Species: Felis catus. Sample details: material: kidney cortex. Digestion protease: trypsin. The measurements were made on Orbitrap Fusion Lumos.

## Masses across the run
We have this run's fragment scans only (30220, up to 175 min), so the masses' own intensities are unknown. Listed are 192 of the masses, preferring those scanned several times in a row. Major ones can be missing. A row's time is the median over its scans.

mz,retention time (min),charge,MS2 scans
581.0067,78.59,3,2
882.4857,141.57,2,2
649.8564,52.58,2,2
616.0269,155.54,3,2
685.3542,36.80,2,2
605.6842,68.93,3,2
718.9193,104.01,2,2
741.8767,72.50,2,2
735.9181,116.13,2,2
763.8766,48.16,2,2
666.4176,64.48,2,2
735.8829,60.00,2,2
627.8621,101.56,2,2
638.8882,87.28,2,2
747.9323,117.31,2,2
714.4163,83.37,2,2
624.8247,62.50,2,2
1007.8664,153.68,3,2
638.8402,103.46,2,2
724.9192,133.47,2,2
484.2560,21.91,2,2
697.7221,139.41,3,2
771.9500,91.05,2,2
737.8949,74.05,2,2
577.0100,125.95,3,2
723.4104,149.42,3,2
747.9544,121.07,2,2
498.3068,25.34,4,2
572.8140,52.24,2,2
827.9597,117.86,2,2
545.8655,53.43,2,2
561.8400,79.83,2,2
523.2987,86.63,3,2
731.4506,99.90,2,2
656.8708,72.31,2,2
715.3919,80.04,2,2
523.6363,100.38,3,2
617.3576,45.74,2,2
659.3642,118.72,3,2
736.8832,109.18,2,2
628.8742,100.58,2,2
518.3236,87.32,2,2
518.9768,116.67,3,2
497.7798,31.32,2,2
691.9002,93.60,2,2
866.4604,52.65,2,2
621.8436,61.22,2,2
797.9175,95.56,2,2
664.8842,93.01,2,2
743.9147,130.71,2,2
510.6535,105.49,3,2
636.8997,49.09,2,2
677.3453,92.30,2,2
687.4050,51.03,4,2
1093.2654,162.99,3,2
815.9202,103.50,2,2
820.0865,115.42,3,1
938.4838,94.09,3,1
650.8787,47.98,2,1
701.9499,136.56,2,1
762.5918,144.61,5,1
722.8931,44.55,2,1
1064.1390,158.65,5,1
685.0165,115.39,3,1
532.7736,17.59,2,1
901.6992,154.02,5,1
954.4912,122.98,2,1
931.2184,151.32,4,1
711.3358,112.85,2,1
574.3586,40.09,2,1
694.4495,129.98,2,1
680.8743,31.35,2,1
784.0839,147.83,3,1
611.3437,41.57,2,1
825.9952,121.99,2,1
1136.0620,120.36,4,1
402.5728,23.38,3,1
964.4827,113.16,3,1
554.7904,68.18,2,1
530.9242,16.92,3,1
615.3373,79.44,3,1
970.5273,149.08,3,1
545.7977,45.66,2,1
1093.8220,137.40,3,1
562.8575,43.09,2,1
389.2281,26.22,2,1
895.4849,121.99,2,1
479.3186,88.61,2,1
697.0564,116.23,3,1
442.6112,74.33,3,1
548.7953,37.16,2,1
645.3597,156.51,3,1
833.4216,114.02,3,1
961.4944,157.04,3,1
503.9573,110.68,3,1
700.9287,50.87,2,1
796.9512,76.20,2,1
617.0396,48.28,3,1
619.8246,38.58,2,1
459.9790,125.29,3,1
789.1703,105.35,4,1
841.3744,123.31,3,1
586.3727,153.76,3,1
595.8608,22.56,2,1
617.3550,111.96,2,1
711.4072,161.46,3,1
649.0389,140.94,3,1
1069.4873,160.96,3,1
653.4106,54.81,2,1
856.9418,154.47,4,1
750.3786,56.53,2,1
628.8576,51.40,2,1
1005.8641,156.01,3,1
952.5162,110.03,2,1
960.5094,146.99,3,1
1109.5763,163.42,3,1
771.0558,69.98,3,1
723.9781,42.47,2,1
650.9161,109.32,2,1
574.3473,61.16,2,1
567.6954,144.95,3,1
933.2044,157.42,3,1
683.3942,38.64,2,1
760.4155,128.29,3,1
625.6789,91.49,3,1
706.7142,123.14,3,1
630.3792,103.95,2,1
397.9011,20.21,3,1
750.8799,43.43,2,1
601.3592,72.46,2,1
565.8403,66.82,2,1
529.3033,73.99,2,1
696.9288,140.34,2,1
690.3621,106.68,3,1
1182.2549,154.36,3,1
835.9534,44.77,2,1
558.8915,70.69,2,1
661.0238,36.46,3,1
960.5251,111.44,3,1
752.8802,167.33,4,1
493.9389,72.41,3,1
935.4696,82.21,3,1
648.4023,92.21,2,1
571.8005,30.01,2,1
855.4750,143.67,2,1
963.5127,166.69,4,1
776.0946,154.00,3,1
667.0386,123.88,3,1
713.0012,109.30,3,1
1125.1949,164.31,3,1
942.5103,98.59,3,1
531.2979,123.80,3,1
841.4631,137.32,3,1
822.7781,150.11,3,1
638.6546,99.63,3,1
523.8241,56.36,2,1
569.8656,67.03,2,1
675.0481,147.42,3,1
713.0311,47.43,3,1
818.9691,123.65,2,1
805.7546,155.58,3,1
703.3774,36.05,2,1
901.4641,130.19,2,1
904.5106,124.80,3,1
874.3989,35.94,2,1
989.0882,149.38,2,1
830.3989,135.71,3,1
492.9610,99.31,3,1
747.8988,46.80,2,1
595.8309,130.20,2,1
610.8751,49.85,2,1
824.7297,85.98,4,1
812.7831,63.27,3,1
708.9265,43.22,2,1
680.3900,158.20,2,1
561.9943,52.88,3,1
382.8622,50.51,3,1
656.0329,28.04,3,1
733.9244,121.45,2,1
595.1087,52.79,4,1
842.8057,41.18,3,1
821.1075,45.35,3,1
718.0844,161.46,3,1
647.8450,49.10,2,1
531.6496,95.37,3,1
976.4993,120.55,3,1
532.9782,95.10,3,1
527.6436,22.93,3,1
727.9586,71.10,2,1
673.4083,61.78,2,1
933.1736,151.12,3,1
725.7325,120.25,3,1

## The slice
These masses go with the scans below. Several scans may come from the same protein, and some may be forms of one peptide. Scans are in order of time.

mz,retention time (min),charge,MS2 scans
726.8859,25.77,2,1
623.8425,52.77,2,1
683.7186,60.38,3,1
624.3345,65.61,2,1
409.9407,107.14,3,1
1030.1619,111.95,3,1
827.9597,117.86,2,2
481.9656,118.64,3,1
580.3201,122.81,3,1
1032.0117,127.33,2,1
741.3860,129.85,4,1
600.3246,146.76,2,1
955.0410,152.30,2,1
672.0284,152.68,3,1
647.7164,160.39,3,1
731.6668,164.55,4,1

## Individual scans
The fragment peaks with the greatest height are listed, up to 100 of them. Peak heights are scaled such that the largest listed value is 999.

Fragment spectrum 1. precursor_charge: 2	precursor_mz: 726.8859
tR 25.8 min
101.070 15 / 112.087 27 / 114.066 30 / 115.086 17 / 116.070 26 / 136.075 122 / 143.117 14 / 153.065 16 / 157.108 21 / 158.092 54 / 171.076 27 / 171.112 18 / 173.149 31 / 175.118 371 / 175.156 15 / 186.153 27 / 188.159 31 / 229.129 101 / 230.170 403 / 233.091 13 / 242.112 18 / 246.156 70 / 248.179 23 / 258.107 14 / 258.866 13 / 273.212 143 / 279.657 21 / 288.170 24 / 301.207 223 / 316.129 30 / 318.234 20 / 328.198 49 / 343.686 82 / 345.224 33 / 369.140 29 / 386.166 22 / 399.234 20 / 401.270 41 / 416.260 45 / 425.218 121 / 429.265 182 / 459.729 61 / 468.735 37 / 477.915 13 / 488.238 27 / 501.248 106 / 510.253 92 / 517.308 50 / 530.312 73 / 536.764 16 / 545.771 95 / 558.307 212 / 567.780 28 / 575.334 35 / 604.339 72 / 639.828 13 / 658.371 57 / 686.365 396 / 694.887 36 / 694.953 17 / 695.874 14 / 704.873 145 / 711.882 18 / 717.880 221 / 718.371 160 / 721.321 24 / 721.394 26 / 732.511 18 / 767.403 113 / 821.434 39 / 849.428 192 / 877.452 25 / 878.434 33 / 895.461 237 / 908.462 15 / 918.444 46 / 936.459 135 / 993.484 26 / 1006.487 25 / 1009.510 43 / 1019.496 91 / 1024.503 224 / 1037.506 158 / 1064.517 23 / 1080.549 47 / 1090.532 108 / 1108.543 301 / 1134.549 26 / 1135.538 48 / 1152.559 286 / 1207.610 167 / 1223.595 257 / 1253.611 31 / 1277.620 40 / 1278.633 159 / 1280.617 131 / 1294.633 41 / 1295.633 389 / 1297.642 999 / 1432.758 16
Peak assignments:
y1 +R: 175.118
y2 +A: 246.156
y3 +V: 345.224
y4 +A: 416.260
y5 +T: 517.308
y6 +S: 604.339
y7 +Y: 767.403
y8 +Q: 895.461
y9 +E: 1024.503
y10 +Q: 1152.559
b1 +(tmt)-A: 301.207
b2 +Q: 429.265
b3 +E: 558.307
b4 +Q: 686.365
b5 +Y: 849.428
b6 +S: 936.459
b7 +T: 1037.506
b8 +A: 1108.543
b9 +V: 1207.610
y1-H2O: 157.108
y1-NH3: 158.092
y2-NH3: 229.129
y3-NH3: 328.198
y4-NH3: 399.234
y8-H2O: 877.452
y8-NH3: 878.434
y9-H2O: 1006.487
y10-H2O: 1134.549
y10-NH3: 1135.538
y10-H2O++: 567.780
b6-H2O: 918.444
b7-H2O: 1019.496
b8-H2O: 1090.532
a1: 273.212
a2: 401.270
a3: 530.312
a4: 658.371
a5: 821.434
a6: 908.462
a7: 1009.510
a8: 1080.549
precursor-H2O++: 717.880
precursor-NH3++: 718.371
int(AV-CO): 143.117
int(AV): 171.112
int(QE): 258.107
int(QEQ): 386.166
imm Q: 101.070
imm R-NH3: 112.087
imm Y: 136.075
tag ion: 230.170
Rank 1: (tmt)-AQEQYSTAVAR
Assignment confidence: very strong, 99%

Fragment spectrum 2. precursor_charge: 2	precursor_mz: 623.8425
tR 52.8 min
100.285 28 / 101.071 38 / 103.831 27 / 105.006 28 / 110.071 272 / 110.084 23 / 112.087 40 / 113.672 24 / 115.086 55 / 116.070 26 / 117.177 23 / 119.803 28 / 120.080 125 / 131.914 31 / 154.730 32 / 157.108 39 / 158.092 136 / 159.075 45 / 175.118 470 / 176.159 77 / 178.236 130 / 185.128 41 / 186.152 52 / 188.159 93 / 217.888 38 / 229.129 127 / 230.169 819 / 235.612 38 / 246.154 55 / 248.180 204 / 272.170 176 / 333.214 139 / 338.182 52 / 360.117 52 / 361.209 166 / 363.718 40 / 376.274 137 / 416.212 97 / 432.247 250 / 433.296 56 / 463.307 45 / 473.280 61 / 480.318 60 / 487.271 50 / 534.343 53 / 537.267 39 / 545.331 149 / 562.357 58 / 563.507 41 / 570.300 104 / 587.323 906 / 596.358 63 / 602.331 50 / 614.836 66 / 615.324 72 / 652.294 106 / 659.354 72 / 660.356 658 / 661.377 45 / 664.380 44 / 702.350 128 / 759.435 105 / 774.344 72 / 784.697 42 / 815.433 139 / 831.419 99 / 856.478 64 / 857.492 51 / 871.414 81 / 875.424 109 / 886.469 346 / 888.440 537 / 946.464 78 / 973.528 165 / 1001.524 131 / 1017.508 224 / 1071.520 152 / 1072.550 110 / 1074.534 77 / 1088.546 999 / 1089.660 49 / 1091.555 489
Peak assignments:
y1 +R: 175.118
y2 +A: 246.154
y5 +GGL: 473.280
y6 +N: 587.323
y7 +D: 702.350
y8 +L: 815.433
y9 +A: 886.469
b1 +(tmt)-M: 361.209
b2 +A: 432.247
b3 +L: 545.331
b4 +D: 660.356
b6 +NG: 831.419
b7 +G: 888.440
b8 +L: 1001.524
y1-H2O: 157.108
y1-NH3: 158.092
y2-NH3: 229.129
y6-NH3: 570.300
b7-NH3: 871.414
a1: 333.214
a8: 973.528
precursor-H2O++: 614.836
precursor-NH3++: 615.324
int(AL): 185.128
imm R-NH3: 112.087
tag ion: 230.169
Rank 1: (tmt)-MALDNGGLAR
Assignment confidence: very strong, 99%

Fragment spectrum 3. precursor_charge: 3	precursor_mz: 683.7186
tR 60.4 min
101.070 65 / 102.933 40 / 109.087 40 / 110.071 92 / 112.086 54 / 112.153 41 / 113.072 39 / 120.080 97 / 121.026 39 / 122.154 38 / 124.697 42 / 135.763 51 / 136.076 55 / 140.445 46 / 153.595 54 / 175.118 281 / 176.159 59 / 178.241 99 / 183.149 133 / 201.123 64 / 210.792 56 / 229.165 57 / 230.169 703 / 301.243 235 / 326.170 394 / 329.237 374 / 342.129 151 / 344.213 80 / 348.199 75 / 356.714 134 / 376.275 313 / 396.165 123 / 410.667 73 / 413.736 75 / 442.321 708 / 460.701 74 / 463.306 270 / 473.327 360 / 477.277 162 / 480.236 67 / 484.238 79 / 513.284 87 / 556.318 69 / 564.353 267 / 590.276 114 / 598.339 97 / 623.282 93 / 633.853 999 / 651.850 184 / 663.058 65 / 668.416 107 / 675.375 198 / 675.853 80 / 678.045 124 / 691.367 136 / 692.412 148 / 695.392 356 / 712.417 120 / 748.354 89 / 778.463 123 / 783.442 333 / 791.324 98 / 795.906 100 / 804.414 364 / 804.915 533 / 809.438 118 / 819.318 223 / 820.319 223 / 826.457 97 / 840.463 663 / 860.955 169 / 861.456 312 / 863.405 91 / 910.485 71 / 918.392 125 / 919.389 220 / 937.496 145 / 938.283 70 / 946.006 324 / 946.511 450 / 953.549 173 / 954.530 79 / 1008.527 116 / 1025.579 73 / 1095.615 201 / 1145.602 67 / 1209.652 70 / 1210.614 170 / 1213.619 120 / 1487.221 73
Peak assignments:
y1 +R: 175.118
y6: 712.417
y6++: 356.714
y7 +N: 826.457
y7++: 413.736
y9++ +AQ: 513.284
y12++ +GLA: 633.853
y13++ +D: 691.367
y15++ +PE: 804.414
y16++ +I: 860.955
b1 +(tmt)-V: 329.237
b2 +I: 442.321
b4 +PE: 668.416
b5 +D: 783.442
b6 +G: 840.463
b7 +L: 953.549
b9 +AA: 1095.615
y5-NH3: 598.339
y6-NH3: 695.392
y6-NH3++: 348.199
y7-NH3: 809.438
y8-NH3: 937.496
y9-NH3: 1008.527
y15-NH3++: 795.906
a1: 301.243
precursor-NH3+++: 678.045
int(PED): 342.129
imm Q: 101.070
imm R-NH3: 112.086
tag ion: 230.169
y15++ M+1: 804.915
y16++ M+1: 861.456
Rank 1: (tmt)-VIPEDGLAAQNPANVRR
Assignment confidence: very strong, 99%

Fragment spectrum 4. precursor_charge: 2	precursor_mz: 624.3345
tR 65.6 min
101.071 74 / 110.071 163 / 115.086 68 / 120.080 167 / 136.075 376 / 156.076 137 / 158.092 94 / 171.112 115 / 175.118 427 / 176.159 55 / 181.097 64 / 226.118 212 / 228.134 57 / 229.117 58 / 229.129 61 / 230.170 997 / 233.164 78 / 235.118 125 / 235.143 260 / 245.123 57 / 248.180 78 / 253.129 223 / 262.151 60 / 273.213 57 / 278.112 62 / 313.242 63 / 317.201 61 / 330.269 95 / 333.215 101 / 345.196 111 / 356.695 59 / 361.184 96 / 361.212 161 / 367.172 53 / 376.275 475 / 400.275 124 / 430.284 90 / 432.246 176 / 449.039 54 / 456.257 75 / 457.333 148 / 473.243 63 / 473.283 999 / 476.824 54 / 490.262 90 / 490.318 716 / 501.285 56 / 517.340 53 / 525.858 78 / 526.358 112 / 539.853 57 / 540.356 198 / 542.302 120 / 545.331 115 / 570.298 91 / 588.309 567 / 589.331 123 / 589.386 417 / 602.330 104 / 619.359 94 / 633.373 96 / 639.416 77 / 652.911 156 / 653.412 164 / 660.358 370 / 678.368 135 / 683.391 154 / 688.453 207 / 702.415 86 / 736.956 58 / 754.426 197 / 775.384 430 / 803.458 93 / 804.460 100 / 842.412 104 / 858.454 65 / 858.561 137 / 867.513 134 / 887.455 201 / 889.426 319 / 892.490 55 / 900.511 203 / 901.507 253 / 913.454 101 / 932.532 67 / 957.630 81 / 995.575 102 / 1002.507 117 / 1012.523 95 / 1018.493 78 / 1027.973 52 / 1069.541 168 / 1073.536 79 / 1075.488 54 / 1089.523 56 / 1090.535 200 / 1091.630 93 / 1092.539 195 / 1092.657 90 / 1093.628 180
Relative to scan 2, the neutral mass is about 0.98 Da heavier. Recurring here: scan 2's b1, b2, b3, b4, y1 and y5. Shifted by that mass: scan 2's b7 to 889.426, b8 to 1002.507, y6 to 588.309, y9 to 887.455.
Peak assignments:
y1 +R: 175.118
y5: 473.283
y6 +N(deam): 588.309
y9 +ALD: 887.455
b1 +(tmt)-M: 361.212
b2 +A: 432.246
b3 +L: 545.331
b4 +D: 660.358
b5 +N(deam): 775.384
b7 +GG: 889.426
b8 +L: 1002.507
y1-NH3: 158.092
y2-NH3: 229.129
y5-NH3: 456.257
a1: 333.215
a3: 517.340
int(GGL): 228.134
tag ion: 230.170
Rank 1: (tmt)-MALDN(deam)GGLAR
Assignment confidence: very strong, 99%

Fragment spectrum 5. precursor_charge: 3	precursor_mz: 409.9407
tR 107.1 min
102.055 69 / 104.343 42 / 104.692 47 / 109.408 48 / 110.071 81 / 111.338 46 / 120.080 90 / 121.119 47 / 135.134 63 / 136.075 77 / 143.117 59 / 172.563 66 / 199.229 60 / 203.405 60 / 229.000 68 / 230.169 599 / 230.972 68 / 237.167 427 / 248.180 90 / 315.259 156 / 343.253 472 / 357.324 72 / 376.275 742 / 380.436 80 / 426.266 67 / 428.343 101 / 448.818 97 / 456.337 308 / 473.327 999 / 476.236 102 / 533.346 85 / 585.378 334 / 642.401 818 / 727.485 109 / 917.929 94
Peak assignments:
y1 +K(tmt): 376.275
y2 +P: 473.327
y2++: 237.167
b1 +(tmt)-L: 343.253
b2 +I: 456.337
b3 +E: 585.378
b4 +G: 642.401
a1: 315.259
a2: 428.343
imm E: 102.055
tag ion: 230.169
Rank 1: (tmt)-LIEGLPK(tmt)
Assignment confidence: strong, 95%

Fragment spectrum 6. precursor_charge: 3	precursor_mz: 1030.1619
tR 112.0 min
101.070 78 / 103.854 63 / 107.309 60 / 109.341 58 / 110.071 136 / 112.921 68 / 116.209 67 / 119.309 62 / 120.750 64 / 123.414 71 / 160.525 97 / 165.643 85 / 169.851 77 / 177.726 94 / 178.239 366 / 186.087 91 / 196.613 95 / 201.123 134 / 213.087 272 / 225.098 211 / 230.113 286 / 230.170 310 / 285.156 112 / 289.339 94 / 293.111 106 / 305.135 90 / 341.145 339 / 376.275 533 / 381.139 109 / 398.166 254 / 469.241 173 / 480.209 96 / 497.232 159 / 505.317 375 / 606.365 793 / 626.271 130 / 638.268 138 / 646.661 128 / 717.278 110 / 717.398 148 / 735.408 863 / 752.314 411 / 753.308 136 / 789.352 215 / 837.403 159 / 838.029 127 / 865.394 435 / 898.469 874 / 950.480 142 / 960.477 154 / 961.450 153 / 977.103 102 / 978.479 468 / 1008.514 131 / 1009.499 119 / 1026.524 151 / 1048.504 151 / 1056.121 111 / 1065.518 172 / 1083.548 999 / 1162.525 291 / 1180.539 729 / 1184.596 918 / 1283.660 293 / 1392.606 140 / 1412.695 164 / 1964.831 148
Peak assignments:
y1 +K(tmt): 376.275
y2 +E: 505.317
y3 +T: 606.365
y4 +E: 735.408
y5 +Y: 898.469
y6 +Q: 1026.524
y7 +G: 1083.548
y8 +T: 1184.596
y9 +V: 1283.660
y10 +E: 1412.695
b2 +HS: 225.098
b6: 638.268
b7 +N: 752.314
b8 +L: 865.394
b9 +L: 978.479
b10 +S: 1065.518
b11 +D: 1180.539
b13 +PD: 1392.606
b15++ +QG: 789.352
y4-H2O: 717.398
y6-H2O: 1008.514
y6-NH3: 1009.499
b9-H2O: 960.477
b9-NH3: 961.450
b11-H2O: 1162.525
a8: 837.403
a9: 950.480
int(QG): 186.087
int(LS): 201.123
int(DP): 213.087
int(QGV): 285.156
int(YE): 293.111
int(PDQ): 341.145
int(PDQG): 398.166
int(PDQGV): 497.232
imm Q: 101.070
imm H: 110.071
tag ion: 230.170
Rank 1: HSQGPMNLLSDPDQGVEVTGQYETEK(tmt)
Assignment confidence: very strong, 99%

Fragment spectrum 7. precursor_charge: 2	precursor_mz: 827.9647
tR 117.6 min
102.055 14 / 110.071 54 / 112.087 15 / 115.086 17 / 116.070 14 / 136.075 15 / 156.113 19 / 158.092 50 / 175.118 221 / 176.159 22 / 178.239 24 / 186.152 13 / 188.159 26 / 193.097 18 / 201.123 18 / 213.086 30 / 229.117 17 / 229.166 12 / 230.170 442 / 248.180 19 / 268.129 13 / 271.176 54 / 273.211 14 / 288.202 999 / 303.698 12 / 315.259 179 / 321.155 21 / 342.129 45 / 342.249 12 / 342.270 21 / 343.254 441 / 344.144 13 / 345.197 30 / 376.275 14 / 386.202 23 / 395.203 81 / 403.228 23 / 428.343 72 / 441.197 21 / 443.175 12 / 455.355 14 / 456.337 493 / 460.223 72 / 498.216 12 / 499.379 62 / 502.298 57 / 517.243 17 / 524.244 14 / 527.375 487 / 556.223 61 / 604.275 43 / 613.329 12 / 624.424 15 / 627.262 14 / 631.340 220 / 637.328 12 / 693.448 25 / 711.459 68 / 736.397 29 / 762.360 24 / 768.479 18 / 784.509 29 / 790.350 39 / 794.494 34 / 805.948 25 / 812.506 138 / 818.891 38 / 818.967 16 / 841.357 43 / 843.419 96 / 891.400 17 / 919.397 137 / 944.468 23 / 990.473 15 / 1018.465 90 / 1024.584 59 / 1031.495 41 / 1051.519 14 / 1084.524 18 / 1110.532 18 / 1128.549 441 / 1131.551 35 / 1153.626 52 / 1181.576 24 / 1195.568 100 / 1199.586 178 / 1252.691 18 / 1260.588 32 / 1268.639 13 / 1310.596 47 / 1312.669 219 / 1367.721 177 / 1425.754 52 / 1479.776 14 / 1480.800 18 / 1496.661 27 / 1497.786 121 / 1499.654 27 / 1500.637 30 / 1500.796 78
Peak assignments:
y1 +R: 175.118
y2 +L: 288.202
y3 +D: 403.228
y4 +V: 502.298
y5 +E: 631.340
y7 +PD: 843.419
y8 +T: 944.468
y9 +S: 1031.495
y10 +P: 1128.549
y11 +A: 1199.586
y12 +L: 1312.669
b1 +(tmt)-L: 343.254
b2 +L: 456.337
b3 +A: 527.375
b4 +P: 624.424
b5 +S: 711.459
b6 +T: 812.506
b8 +PD: 1024.584
b9 +E: 1153.626
b10 +V: 1252.691
b11 +D: 1367.721
b12 +L: 1480.800
y1-NH3: 158.092
y2-NH3: 271.176
y3-NH3: 386.202
y5-H2O: 613.329
y10-H2O: 1110.532
y11-H2O: 1181.576
b5-H2O: 693.448
b6-H2O: 794.494
a1: 315.259
a2: 428.343
a3: 499.379
a6: 784.509
int(EV-CO): 201.123
int(PD): 213.086
int(EV): 229.117
int(PDE): 342.129
int(DEV): 344.144
int(PDEV): 441.197
int(TPDE): 443.175
int(PSTPD): 498.216
int(PDEVD): 556.223
int(PSTPDE): 627.262
imm E: 102.055
imm R-NH3: 112.087
tag ion: 230.170
Rank 1: (tmt)-LLAPSTPDEVDLR
Assignment confidence: very strong, 99%

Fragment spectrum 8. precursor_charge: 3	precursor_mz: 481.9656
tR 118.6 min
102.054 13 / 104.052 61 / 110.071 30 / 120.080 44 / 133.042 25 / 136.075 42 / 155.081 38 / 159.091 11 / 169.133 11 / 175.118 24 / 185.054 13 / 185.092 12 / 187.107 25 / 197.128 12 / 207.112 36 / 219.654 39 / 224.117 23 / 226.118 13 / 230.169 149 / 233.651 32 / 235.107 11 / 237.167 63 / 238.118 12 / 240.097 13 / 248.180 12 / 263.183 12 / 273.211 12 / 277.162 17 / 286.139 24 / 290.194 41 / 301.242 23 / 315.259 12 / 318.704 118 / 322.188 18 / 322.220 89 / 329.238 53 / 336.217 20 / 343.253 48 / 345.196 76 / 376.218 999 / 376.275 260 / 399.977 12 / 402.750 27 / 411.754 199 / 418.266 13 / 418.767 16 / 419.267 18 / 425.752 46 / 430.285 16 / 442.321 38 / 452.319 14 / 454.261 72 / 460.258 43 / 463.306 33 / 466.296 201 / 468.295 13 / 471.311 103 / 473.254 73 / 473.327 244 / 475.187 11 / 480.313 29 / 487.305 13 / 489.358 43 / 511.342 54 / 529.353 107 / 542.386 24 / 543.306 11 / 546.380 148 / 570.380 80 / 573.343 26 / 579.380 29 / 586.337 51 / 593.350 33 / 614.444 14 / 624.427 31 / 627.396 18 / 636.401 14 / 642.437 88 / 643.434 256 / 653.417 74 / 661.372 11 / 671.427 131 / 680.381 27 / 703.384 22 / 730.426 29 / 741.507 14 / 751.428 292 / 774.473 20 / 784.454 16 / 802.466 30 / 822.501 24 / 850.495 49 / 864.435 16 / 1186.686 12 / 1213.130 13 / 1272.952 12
Peak assignments:
y1 +K(tmt): 376.275
y2 +P: 473.327
y2++: 237.167
y4 +DD: 703.384
b1 +(tmt)-V: 329.238
b2 +L: 442.321
b3 +S: 529.353
b4 +L: 642.437
b5 +V: 741.507
b3-H2O: 511.342
b4-H2O: 624.427
a1: 301.242
a4: 614.444
tag ion: 230.169
Rank 1: (tmt)-VLSLVDDPK(tmt)
Assignment confidence: very strong, 99%

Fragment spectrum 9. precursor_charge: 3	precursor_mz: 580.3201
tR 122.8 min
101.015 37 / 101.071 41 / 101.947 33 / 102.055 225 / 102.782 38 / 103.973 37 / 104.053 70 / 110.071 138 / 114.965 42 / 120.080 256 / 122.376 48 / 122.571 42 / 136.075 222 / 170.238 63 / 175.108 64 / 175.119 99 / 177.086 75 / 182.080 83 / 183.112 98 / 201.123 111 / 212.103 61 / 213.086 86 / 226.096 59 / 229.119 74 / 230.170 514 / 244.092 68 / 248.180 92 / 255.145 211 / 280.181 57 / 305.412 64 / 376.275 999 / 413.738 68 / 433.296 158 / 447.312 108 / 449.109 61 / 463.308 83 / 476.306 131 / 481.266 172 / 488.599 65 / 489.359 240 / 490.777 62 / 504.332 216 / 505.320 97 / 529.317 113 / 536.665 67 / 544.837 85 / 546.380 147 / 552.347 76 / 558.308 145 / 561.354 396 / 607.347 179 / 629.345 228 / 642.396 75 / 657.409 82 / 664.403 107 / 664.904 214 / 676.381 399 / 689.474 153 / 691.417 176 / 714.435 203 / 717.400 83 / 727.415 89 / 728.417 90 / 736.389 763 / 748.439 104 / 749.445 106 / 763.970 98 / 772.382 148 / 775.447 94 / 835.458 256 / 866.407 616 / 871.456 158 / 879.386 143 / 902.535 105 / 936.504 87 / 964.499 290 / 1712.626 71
Peak assignments:
y1 +K(tmt): 376.275
y2 +Q: 504.332
y3 +G: 561.354
y4 +D: 676.381
y5 +V: 775.447
b2 +(tmt)-FV: 476.306
b3 +M: 607.347
b4 +E: 736.389
b5 +V: 835.458
b6 +E: 964.499
a6: 936.504
imm Q: 101.071
imm E: 102.055
imm M: 104.053
imm F: 120.080
tag ion: 230.170
Rank 1: (tmt)-FVMEVEVDGQK(tmt)
Assignment confidence: very strong, 99%

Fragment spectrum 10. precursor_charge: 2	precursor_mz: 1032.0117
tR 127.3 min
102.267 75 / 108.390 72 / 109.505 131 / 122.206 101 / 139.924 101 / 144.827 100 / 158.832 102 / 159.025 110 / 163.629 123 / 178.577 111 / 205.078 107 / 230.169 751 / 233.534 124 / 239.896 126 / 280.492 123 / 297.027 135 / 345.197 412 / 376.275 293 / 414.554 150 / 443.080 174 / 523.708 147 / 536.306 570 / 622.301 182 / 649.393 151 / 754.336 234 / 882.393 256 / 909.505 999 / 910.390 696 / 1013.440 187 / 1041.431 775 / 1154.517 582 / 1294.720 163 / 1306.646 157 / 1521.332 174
Peak assignments:
y1 +K(tmt): 376.275
y2 +C(cam): 536.306
y3 +I: 649.393
y5 +PY: 909.505
b1 +(tmt)-D: 345.197
b3 +YN: 622.301
b6 +C(cam)GA: 910.390
b7 +M: 1041.431
b8 +L: 1154.517
a6: 882.393
a7: 1013.440
tag ion: 230.169
Rank 1: (tmt)-DYNC(cam)GAMLPYIC(cam)K(tmt)
Assignment confidence: very strong, 99%

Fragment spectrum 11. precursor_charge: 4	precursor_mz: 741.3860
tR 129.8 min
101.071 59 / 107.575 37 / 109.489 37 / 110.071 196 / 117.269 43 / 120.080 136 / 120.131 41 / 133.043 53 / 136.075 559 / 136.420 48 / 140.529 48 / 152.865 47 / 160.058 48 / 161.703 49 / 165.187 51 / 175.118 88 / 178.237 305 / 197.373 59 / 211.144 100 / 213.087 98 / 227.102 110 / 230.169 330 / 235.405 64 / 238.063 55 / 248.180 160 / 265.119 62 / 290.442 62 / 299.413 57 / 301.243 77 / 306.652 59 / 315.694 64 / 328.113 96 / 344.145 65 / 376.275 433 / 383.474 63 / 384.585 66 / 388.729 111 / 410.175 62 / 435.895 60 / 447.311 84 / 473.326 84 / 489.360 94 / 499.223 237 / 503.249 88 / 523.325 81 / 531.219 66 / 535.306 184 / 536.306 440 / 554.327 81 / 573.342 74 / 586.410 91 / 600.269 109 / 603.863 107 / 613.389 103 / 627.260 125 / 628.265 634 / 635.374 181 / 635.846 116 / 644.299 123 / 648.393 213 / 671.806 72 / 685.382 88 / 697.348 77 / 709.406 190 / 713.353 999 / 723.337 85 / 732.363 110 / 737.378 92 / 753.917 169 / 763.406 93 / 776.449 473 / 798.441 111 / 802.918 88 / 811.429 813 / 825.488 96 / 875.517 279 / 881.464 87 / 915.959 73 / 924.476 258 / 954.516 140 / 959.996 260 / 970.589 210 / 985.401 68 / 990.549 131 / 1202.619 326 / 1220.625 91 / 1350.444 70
Peak assignments:
y1 +K(tmt): 376.275
y2 +C(cam): 536.306
y3 +V: 635.374
y4 +Y: 798.441
b4: 613.389
b7 +PIF: 970.589
b8++ +H: 554.327
b9++ +V: 603.863
b12++ +NAD: 753.917
b13++ +D: 811.429
b15++ +PE: 924.476
b16++ +A: 959.996
b13-NH3++: 802.918
b15-NH3++: 915.959
a1: 301.243
int(DDP): 328.113
int(VM(ox)Y): 410.175
imm H: 110.071
imm F: 120.080
imm C(cam): 133.043
imm Y: 136.075
tag ion: 230.169
Rank 1: (tmt)-VVNAPIFHVNADDPEAVM(ox)YVC(cam)K(tmt)
Assignment confidence: very strong, 99%

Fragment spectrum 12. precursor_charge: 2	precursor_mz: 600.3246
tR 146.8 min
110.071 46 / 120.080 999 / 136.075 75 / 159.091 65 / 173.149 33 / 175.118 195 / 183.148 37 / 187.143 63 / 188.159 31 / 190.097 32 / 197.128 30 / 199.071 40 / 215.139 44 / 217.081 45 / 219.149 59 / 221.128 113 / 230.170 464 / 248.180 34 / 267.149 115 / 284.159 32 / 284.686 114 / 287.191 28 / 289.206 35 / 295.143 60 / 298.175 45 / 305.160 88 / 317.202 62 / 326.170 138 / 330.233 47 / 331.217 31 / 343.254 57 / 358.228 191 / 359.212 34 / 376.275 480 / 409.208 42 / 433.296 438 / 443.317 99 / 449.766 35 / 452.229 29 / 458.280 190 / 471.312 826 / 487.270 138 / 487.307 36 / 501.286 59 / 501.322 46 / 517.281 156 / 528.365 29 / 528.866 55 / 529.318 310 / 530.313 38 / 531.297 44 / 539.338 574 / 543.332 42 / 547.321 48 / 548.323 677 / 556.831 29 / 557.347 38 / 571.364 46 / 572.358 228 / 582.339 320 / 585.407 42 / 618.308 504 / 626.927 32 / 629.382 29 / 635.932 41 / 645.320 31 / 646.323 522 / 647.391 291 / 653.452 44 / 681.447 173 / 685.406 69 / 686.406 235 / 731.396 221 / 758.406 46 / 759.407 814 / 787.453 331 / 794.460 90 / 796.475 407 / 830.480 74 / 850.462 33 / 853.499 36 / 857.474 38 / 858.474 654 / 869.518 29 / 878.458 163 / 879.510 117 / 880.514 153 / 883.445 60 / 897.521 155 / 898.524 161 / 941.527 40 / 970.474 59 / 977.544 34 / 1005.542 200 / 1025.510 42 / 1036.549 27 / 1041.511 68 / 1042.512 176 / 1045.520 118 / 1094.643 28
Peak assignments:
y1 +R: 175.118
y4 +IFF: 582.339
y6 +WD: 883.445
b1 +(tmt)-S: 317.202
b3 +WD: 618.308
b4 +I: 731.396
b5 +F: 878.458
y2-NH3: 305.160
y3-NH3: 452.229
a1: 289.206
a5: 850.462
imm F: 120.080
imm W: 159.091
tag ion: 230.170
Rank 1: (tmt)-SWDIFFR
Assignment confidence: strong, 95%

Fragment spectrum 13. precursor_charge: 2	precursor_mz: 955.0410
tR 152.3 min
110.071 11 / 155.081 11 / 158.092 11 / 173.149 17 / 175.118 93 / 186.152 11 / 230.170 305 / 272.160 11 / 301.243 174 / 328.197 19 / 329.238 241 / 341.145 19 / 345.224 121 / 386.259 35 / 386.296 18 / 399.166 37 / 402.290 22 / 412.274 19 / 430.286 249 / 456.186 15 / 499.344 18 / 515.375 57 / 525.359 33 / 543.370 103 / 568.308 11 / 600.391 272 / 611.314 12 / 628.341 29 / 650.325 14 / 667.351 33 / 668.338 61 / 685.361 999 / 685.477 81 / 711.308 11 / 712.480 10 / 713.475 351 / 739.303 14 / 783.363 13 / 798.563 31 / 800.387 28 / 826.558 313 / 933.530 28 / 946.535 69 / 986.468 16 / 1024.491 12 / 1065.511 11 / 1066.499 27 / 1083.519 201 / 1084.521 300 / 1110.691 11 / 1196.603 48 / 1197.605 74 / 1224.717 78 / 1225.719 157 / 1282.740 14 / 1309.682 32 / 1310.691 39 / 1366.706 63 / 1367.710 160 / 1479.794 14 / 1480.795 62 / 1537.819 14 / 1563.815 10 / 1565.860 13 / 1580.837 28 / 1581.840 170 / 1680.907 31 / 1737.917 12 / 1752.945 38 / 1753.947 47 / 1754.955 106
Peak assignments:
y1 +R: 175.118
y3 +GL: 345.224
y6 +PGE: 628.341
y7 +G: 685.361
y8 +D: 800.387
y9 +W: 986.468
y10 +P: 1083.519
y11 +L: 1196.603
y12 +L: 1309.682
y13 +G: 1366.706
y14 +I: 1479.794
y15 +T: 1580.837
b1 +(tmt)-V: 329.238
b2 +T: 430.286
b3 +I: 543.370
b4 +G: 600.391
b5 +L: 713.475
b6 +L: 826.558
b9 +PWD: 1224.717
y1-NH3: 158.092
y3-NH3: 328.197
y6-NH3: 611.314
y7-H2O: 667.351
y7-NH3: 668.338
y8-NH3: 783.363
y10-H2O: 1065.511
y10-NH3: 1066.499
y15-NH3: 1563.815
b2-H2O: 412.274
b3-H2O: 525.359
a1: 301.243
a2: 402.290
a3: 515.375
a5: 685.477
a6: 798.563
int(GP): 155.081
int(TIG): 272.160
int(GPGE): 341.145
int(PWD): 399.166
int(PWDG): 456.186
tag ion: 230.170
y12 M+1: 1310.691
Rank 1: (tmt)-VTIGLLPWDGPGEGLR
Assignment confidence: very strong, 99%

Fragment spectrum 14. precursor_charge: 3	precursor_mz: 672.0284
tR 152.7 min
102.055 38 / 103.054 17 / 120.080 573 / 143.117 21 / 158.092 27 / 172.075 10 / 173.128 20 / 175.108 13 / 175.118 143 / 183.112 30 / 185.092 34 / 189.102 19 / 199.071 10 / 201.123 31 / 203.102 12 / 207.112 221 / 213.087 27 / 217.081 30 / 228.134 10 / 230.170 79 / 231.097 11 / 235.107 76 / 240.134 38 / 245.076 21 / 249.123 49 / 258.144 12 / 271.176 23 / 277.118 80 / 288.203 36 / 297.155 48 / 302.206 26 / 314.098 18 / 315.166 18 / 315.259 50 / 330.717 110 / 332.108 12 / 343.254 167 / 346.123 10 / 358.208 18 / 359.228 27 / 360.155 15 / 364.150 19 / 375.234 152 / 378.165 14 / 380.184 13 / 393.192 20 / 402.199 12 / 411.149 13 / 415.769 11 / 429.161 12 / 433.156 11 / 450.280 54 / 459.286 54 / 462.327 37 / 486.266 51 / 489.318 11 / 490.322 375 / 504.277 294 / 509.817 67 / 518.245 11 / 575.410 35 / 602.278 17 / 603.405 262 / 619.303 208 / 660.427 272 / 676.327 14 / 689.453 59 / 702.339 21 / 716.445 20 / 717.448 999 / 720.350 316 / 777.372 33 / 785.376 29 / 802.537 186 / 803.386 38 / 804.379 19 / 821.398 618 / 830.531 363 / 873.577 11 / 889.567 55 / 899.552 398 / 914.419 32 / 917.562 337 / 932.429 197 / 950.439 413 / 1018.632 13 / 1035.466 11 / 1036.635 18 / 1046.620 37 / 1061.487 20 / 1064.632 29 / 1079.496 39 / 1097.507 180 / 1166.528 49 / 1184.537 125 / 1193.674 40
Peak assignments:
y1 +R: 175.118
y2 +L: 288.203
y3 +S: 375.234
y4 +E: 504.277
y5 +D: 619.303
y6 +T: 720.350
y7 +T: 821.398
y8 +E: 950.439
y9 +F: 1097.507
y10 +S: 1184.537
b1 +(tmt)-L: 343.254
b2 +F: 490.322
b3 +I: 603.405
b4 +G: 660.427
b5 +G: 717.448
b6 +L: 830.531
b7 +S: 917.562
b8 +F: 1064.632
b9 +E: 1193.674
y1-NH3: 158.092
y2-NH3: 271.176
y3-NH3: 358.208
y4-H2O: 486.266
y5-NH3: 602.278
y6-H2O: 702.339
y7-H2O: 803.386
y7-NH3: 804.379
y7-H2O++: 402.199
y8-H2O: 932.429
y9-H2O: 1079.496
y10-H2O: 1166.528
b7-H2O: 899.552
b8-H2O: 1046.620
a1: 315.259
a2: 462.327
a3: 575.410
a5: 689.453
a6: 802.537
a7: 889.567
a8: 1036.635
int(LS-CO): 173.128
int(TT-CO): 175.108
int(LS-H2O): 183.112
int(TT-H2O): 185.092
int(TD-H2O): 199.071
int(LS): 201.123
int(TT): 203.102
int(SF-CO): 207.112
int(ET-H2O): 213.087
int(TD): 217.081
int(IGG): 228.134
int(ET): 231.097
int(SF): 235.107
int(GLS-H2O): 240.134
int(DE): 245.076
int(FE-CO): 249.123
int(GLS): 258.144
int(FE): 277.118
int(DES-H2O): 314.098
int(GGLS): 315.166
int(DES): 332.108
int(TDE): 346.123
int(FET-H2O): 360.155
int(SFE): 364.150
int(FET): 378.165
int(TDES): 433.156
imm E: 102.055
imm F: 120.080
tag ion: 230.170
Rank 1: (tmt)-LFIGGLSFETTDESLR
Assignment confidence: very strong, 99%

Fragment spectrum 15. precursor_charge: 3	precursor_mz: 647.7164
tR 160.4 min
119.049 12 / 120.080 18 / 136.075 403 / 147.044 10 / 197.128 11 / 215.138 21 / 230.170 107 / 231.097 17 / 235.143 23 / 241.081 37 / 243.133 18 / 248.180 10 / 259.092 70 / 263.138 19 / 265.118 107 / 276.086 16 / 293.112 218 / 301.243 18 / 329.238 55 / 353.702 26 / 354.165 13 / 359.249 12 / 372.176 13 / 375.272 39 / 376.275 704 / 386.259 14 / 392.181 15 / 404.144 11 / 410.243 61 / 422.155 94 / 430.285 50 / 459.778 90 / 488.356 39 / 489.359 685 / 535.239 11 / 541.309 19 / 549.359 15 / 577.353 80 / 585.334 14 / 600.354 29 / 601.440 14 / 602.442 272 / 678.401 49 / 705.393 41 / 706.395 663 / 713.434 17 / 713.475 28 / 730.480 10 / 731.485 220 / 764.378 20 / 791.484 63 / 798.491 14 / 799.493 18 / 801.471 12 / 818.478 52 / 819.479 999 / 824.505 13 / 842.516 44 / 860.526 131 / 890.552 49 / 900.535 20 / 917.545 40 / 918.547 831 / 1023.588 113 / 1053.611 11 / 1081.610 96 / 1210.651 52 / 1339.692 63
Peak assignments:
y1 +K(tmt): 376.275
y2 +L: 489.359
y3 +L: 602.442
y4 +E: 731.485
y5 +E: 860.526
y6 +Y: 1023.588
b1 +(tmt)-V: 329.238
b2 +T: 430.285
b3 +F: 577.353
b4 +E: 706.395
b5 +L: 819.479
b6 +V: 918.547
b7 +Y: 1081.610
b8 +E: 1210.651
b9 +E: 1339.692
y1-NH3: 359.249
y4-H2O: 713.475
y5-H2O: 842.516
b5-H2O: 801.471
b6-H2O: 900.535
a1: 301.243
a3: 549.359
a4: 678.401
a5: 791.484
a6: 890.552
a7: 1053.611
int(EL-CO): 215.138
int(EE-CO): 231.097
int(VY-CO): 235.143
int(EE-H2O): 241.081
int(EL): 243.133
int(EE): 259.092
int(VY): 263.138
int(YE-CO): 265.118
int(YE): 293.112
int(EEL-H2O): 354.165
int(EEL): 372.176
int(VYE): 392.181
int(YEE-H2O): 404.144
int(YEE): 422.155
int(YEEL): 535.239
imm F: 120.080
imm Y: 136.075
tag ion: 230.170
Rank 1: (tmt)-VTFELVYEELLK(tmt)
Assignment confidence: very strong, 99%

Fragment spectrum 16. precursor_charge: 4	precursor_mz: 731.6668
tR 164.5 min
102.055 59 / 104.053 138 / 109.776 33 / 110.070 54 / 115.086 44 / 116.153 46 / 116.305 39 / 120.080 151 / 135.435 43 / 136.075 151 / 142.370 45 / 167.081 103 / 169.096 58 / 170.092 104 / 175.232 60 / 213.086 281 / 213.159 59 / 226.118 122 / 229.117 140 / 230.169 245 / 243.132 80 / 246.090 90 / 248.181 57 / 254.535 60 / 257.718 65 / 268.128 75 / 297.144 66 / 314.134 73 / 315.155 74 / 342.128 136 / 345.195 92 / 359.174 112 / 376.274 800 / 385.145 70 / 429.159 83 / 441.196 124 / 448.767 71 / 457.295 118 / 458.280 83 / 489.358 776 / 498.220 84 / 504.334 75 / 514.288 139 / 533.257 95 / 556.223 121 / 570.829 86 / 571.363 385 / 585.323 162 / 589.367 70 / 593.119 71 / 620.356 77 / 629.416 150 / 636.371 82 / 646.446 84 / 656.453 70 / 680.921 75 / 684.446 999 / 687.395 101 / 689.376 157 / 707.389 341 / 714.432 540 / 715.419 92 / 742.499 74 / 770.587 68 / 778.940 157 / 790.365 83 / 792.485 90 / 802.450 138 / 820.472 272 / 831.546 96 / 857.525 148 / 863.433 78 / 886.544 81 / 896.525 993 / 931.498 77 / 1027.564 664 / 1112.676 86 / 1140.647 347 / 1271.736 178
Peak assignments:
y1 +K(tmt): 376.274
y2 +I: 489.358
b1 +(tmt)-D: 345.195
b2 +L: 458.280
b3 +L: 571.363
b4 +L: 684.446
b6 +PD: 896.525
b7 +M: 1027.564
b8 +L: 1140.647
a4: 656.453
int(AP): 169.096
int(PD): 213.086
int(EV): 229.117
int(TPD): 314.134
int(PDE): 342.128
int(PDEV): 441.196
int(PSTPD): 498.220
int(PDEVD): 556.223
imm E: 102.055
imm M: 104.053
tag ion: 230.169
Rank 1: (tmt)-DLLLPDMLLAPSTPDEVDLRIK(tmt) at M+1
Assignment confidence: strong, 90%

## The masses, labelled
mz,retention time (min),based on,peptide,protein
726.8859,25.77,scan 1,(tmt)-AQEQYSTAVAR,ITIH4
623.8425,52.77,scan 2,(tmt)-MALDNGGLAR,ITIH4
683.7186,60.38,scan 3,(tmt)-VIPEDGLAAQNPANVRR,OGDH
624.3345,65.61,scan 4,(tmt)-MALDN(deam)GGLAR,ITIH4
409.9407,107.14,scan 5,(tmt)-LIEGLPK(tmt),MRPL37
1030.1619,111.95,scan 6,HSQGPMNLLSDPDQGVEVTGQYETEK(tmt),ITIH4
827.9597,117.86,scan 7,(tmt)-LLAPSTPDEVDLR,ITIH4
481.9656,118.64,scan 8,(tmt)-VLSLVDDPK(tmt),MRPL37
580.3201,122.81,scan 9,(tmt)-FVMEVEVDGQK(tmt),ILF3
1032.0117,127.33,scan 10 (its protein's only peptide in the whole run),(tmt)-DYNC(cam)GAMLPYIC(cam)K(tmt),C-type lectin domain-containing protein (A0ABI7VYN0) (rests on one peptide)
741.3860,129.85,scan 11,(tmt)-VVNAPIFHVNADDPEAVM(ox)YVC(cam)K(tmt),OGDH
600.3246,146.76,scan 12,(tmt)-SWDIFFR,OGDH
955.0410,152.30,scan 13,(tmt)-VTIGLLPWDGPGEGLR,ITIH4
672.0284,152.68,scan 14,(tmt)-LFIGGLSFETTDESLR,HNRNPA1
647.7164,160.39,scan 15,(tmt)-VTFELVYEELLK(tmt),ITIH4
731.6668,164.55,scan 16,(tmt)-DLLLPDMLLAPSTPDEVDLRIK(tmt) at M+1,ITIH4

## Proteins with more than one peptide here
- Scans 1, 2, 4, 6, 7, 13, 15 and 16: 7 peptides of Inter-alpha-trypsin inhibitor heavy chain 4 (ITIH4, A0ABI7XZM6). These scans cover residues 156-166, 195-206, 483-492, 726-747, 810-835 and 901-916 of its 988 residues.
- Scans 3, 11 and 12: 3 peptides of 2-oxoglutarate dehydrogenase complex component E1 (OGDH, A0ABI7XT75). These scans cover residues 86-92, 478-499 and 895-911 of its 1034 residues.
- Scans 5 and 8: 2 peptides of Large ribosomal subunit protein mL37 (MRPL37, A0ABI7YJP6). These scans cover residues 128-134 and 136-144 of its 423 residues.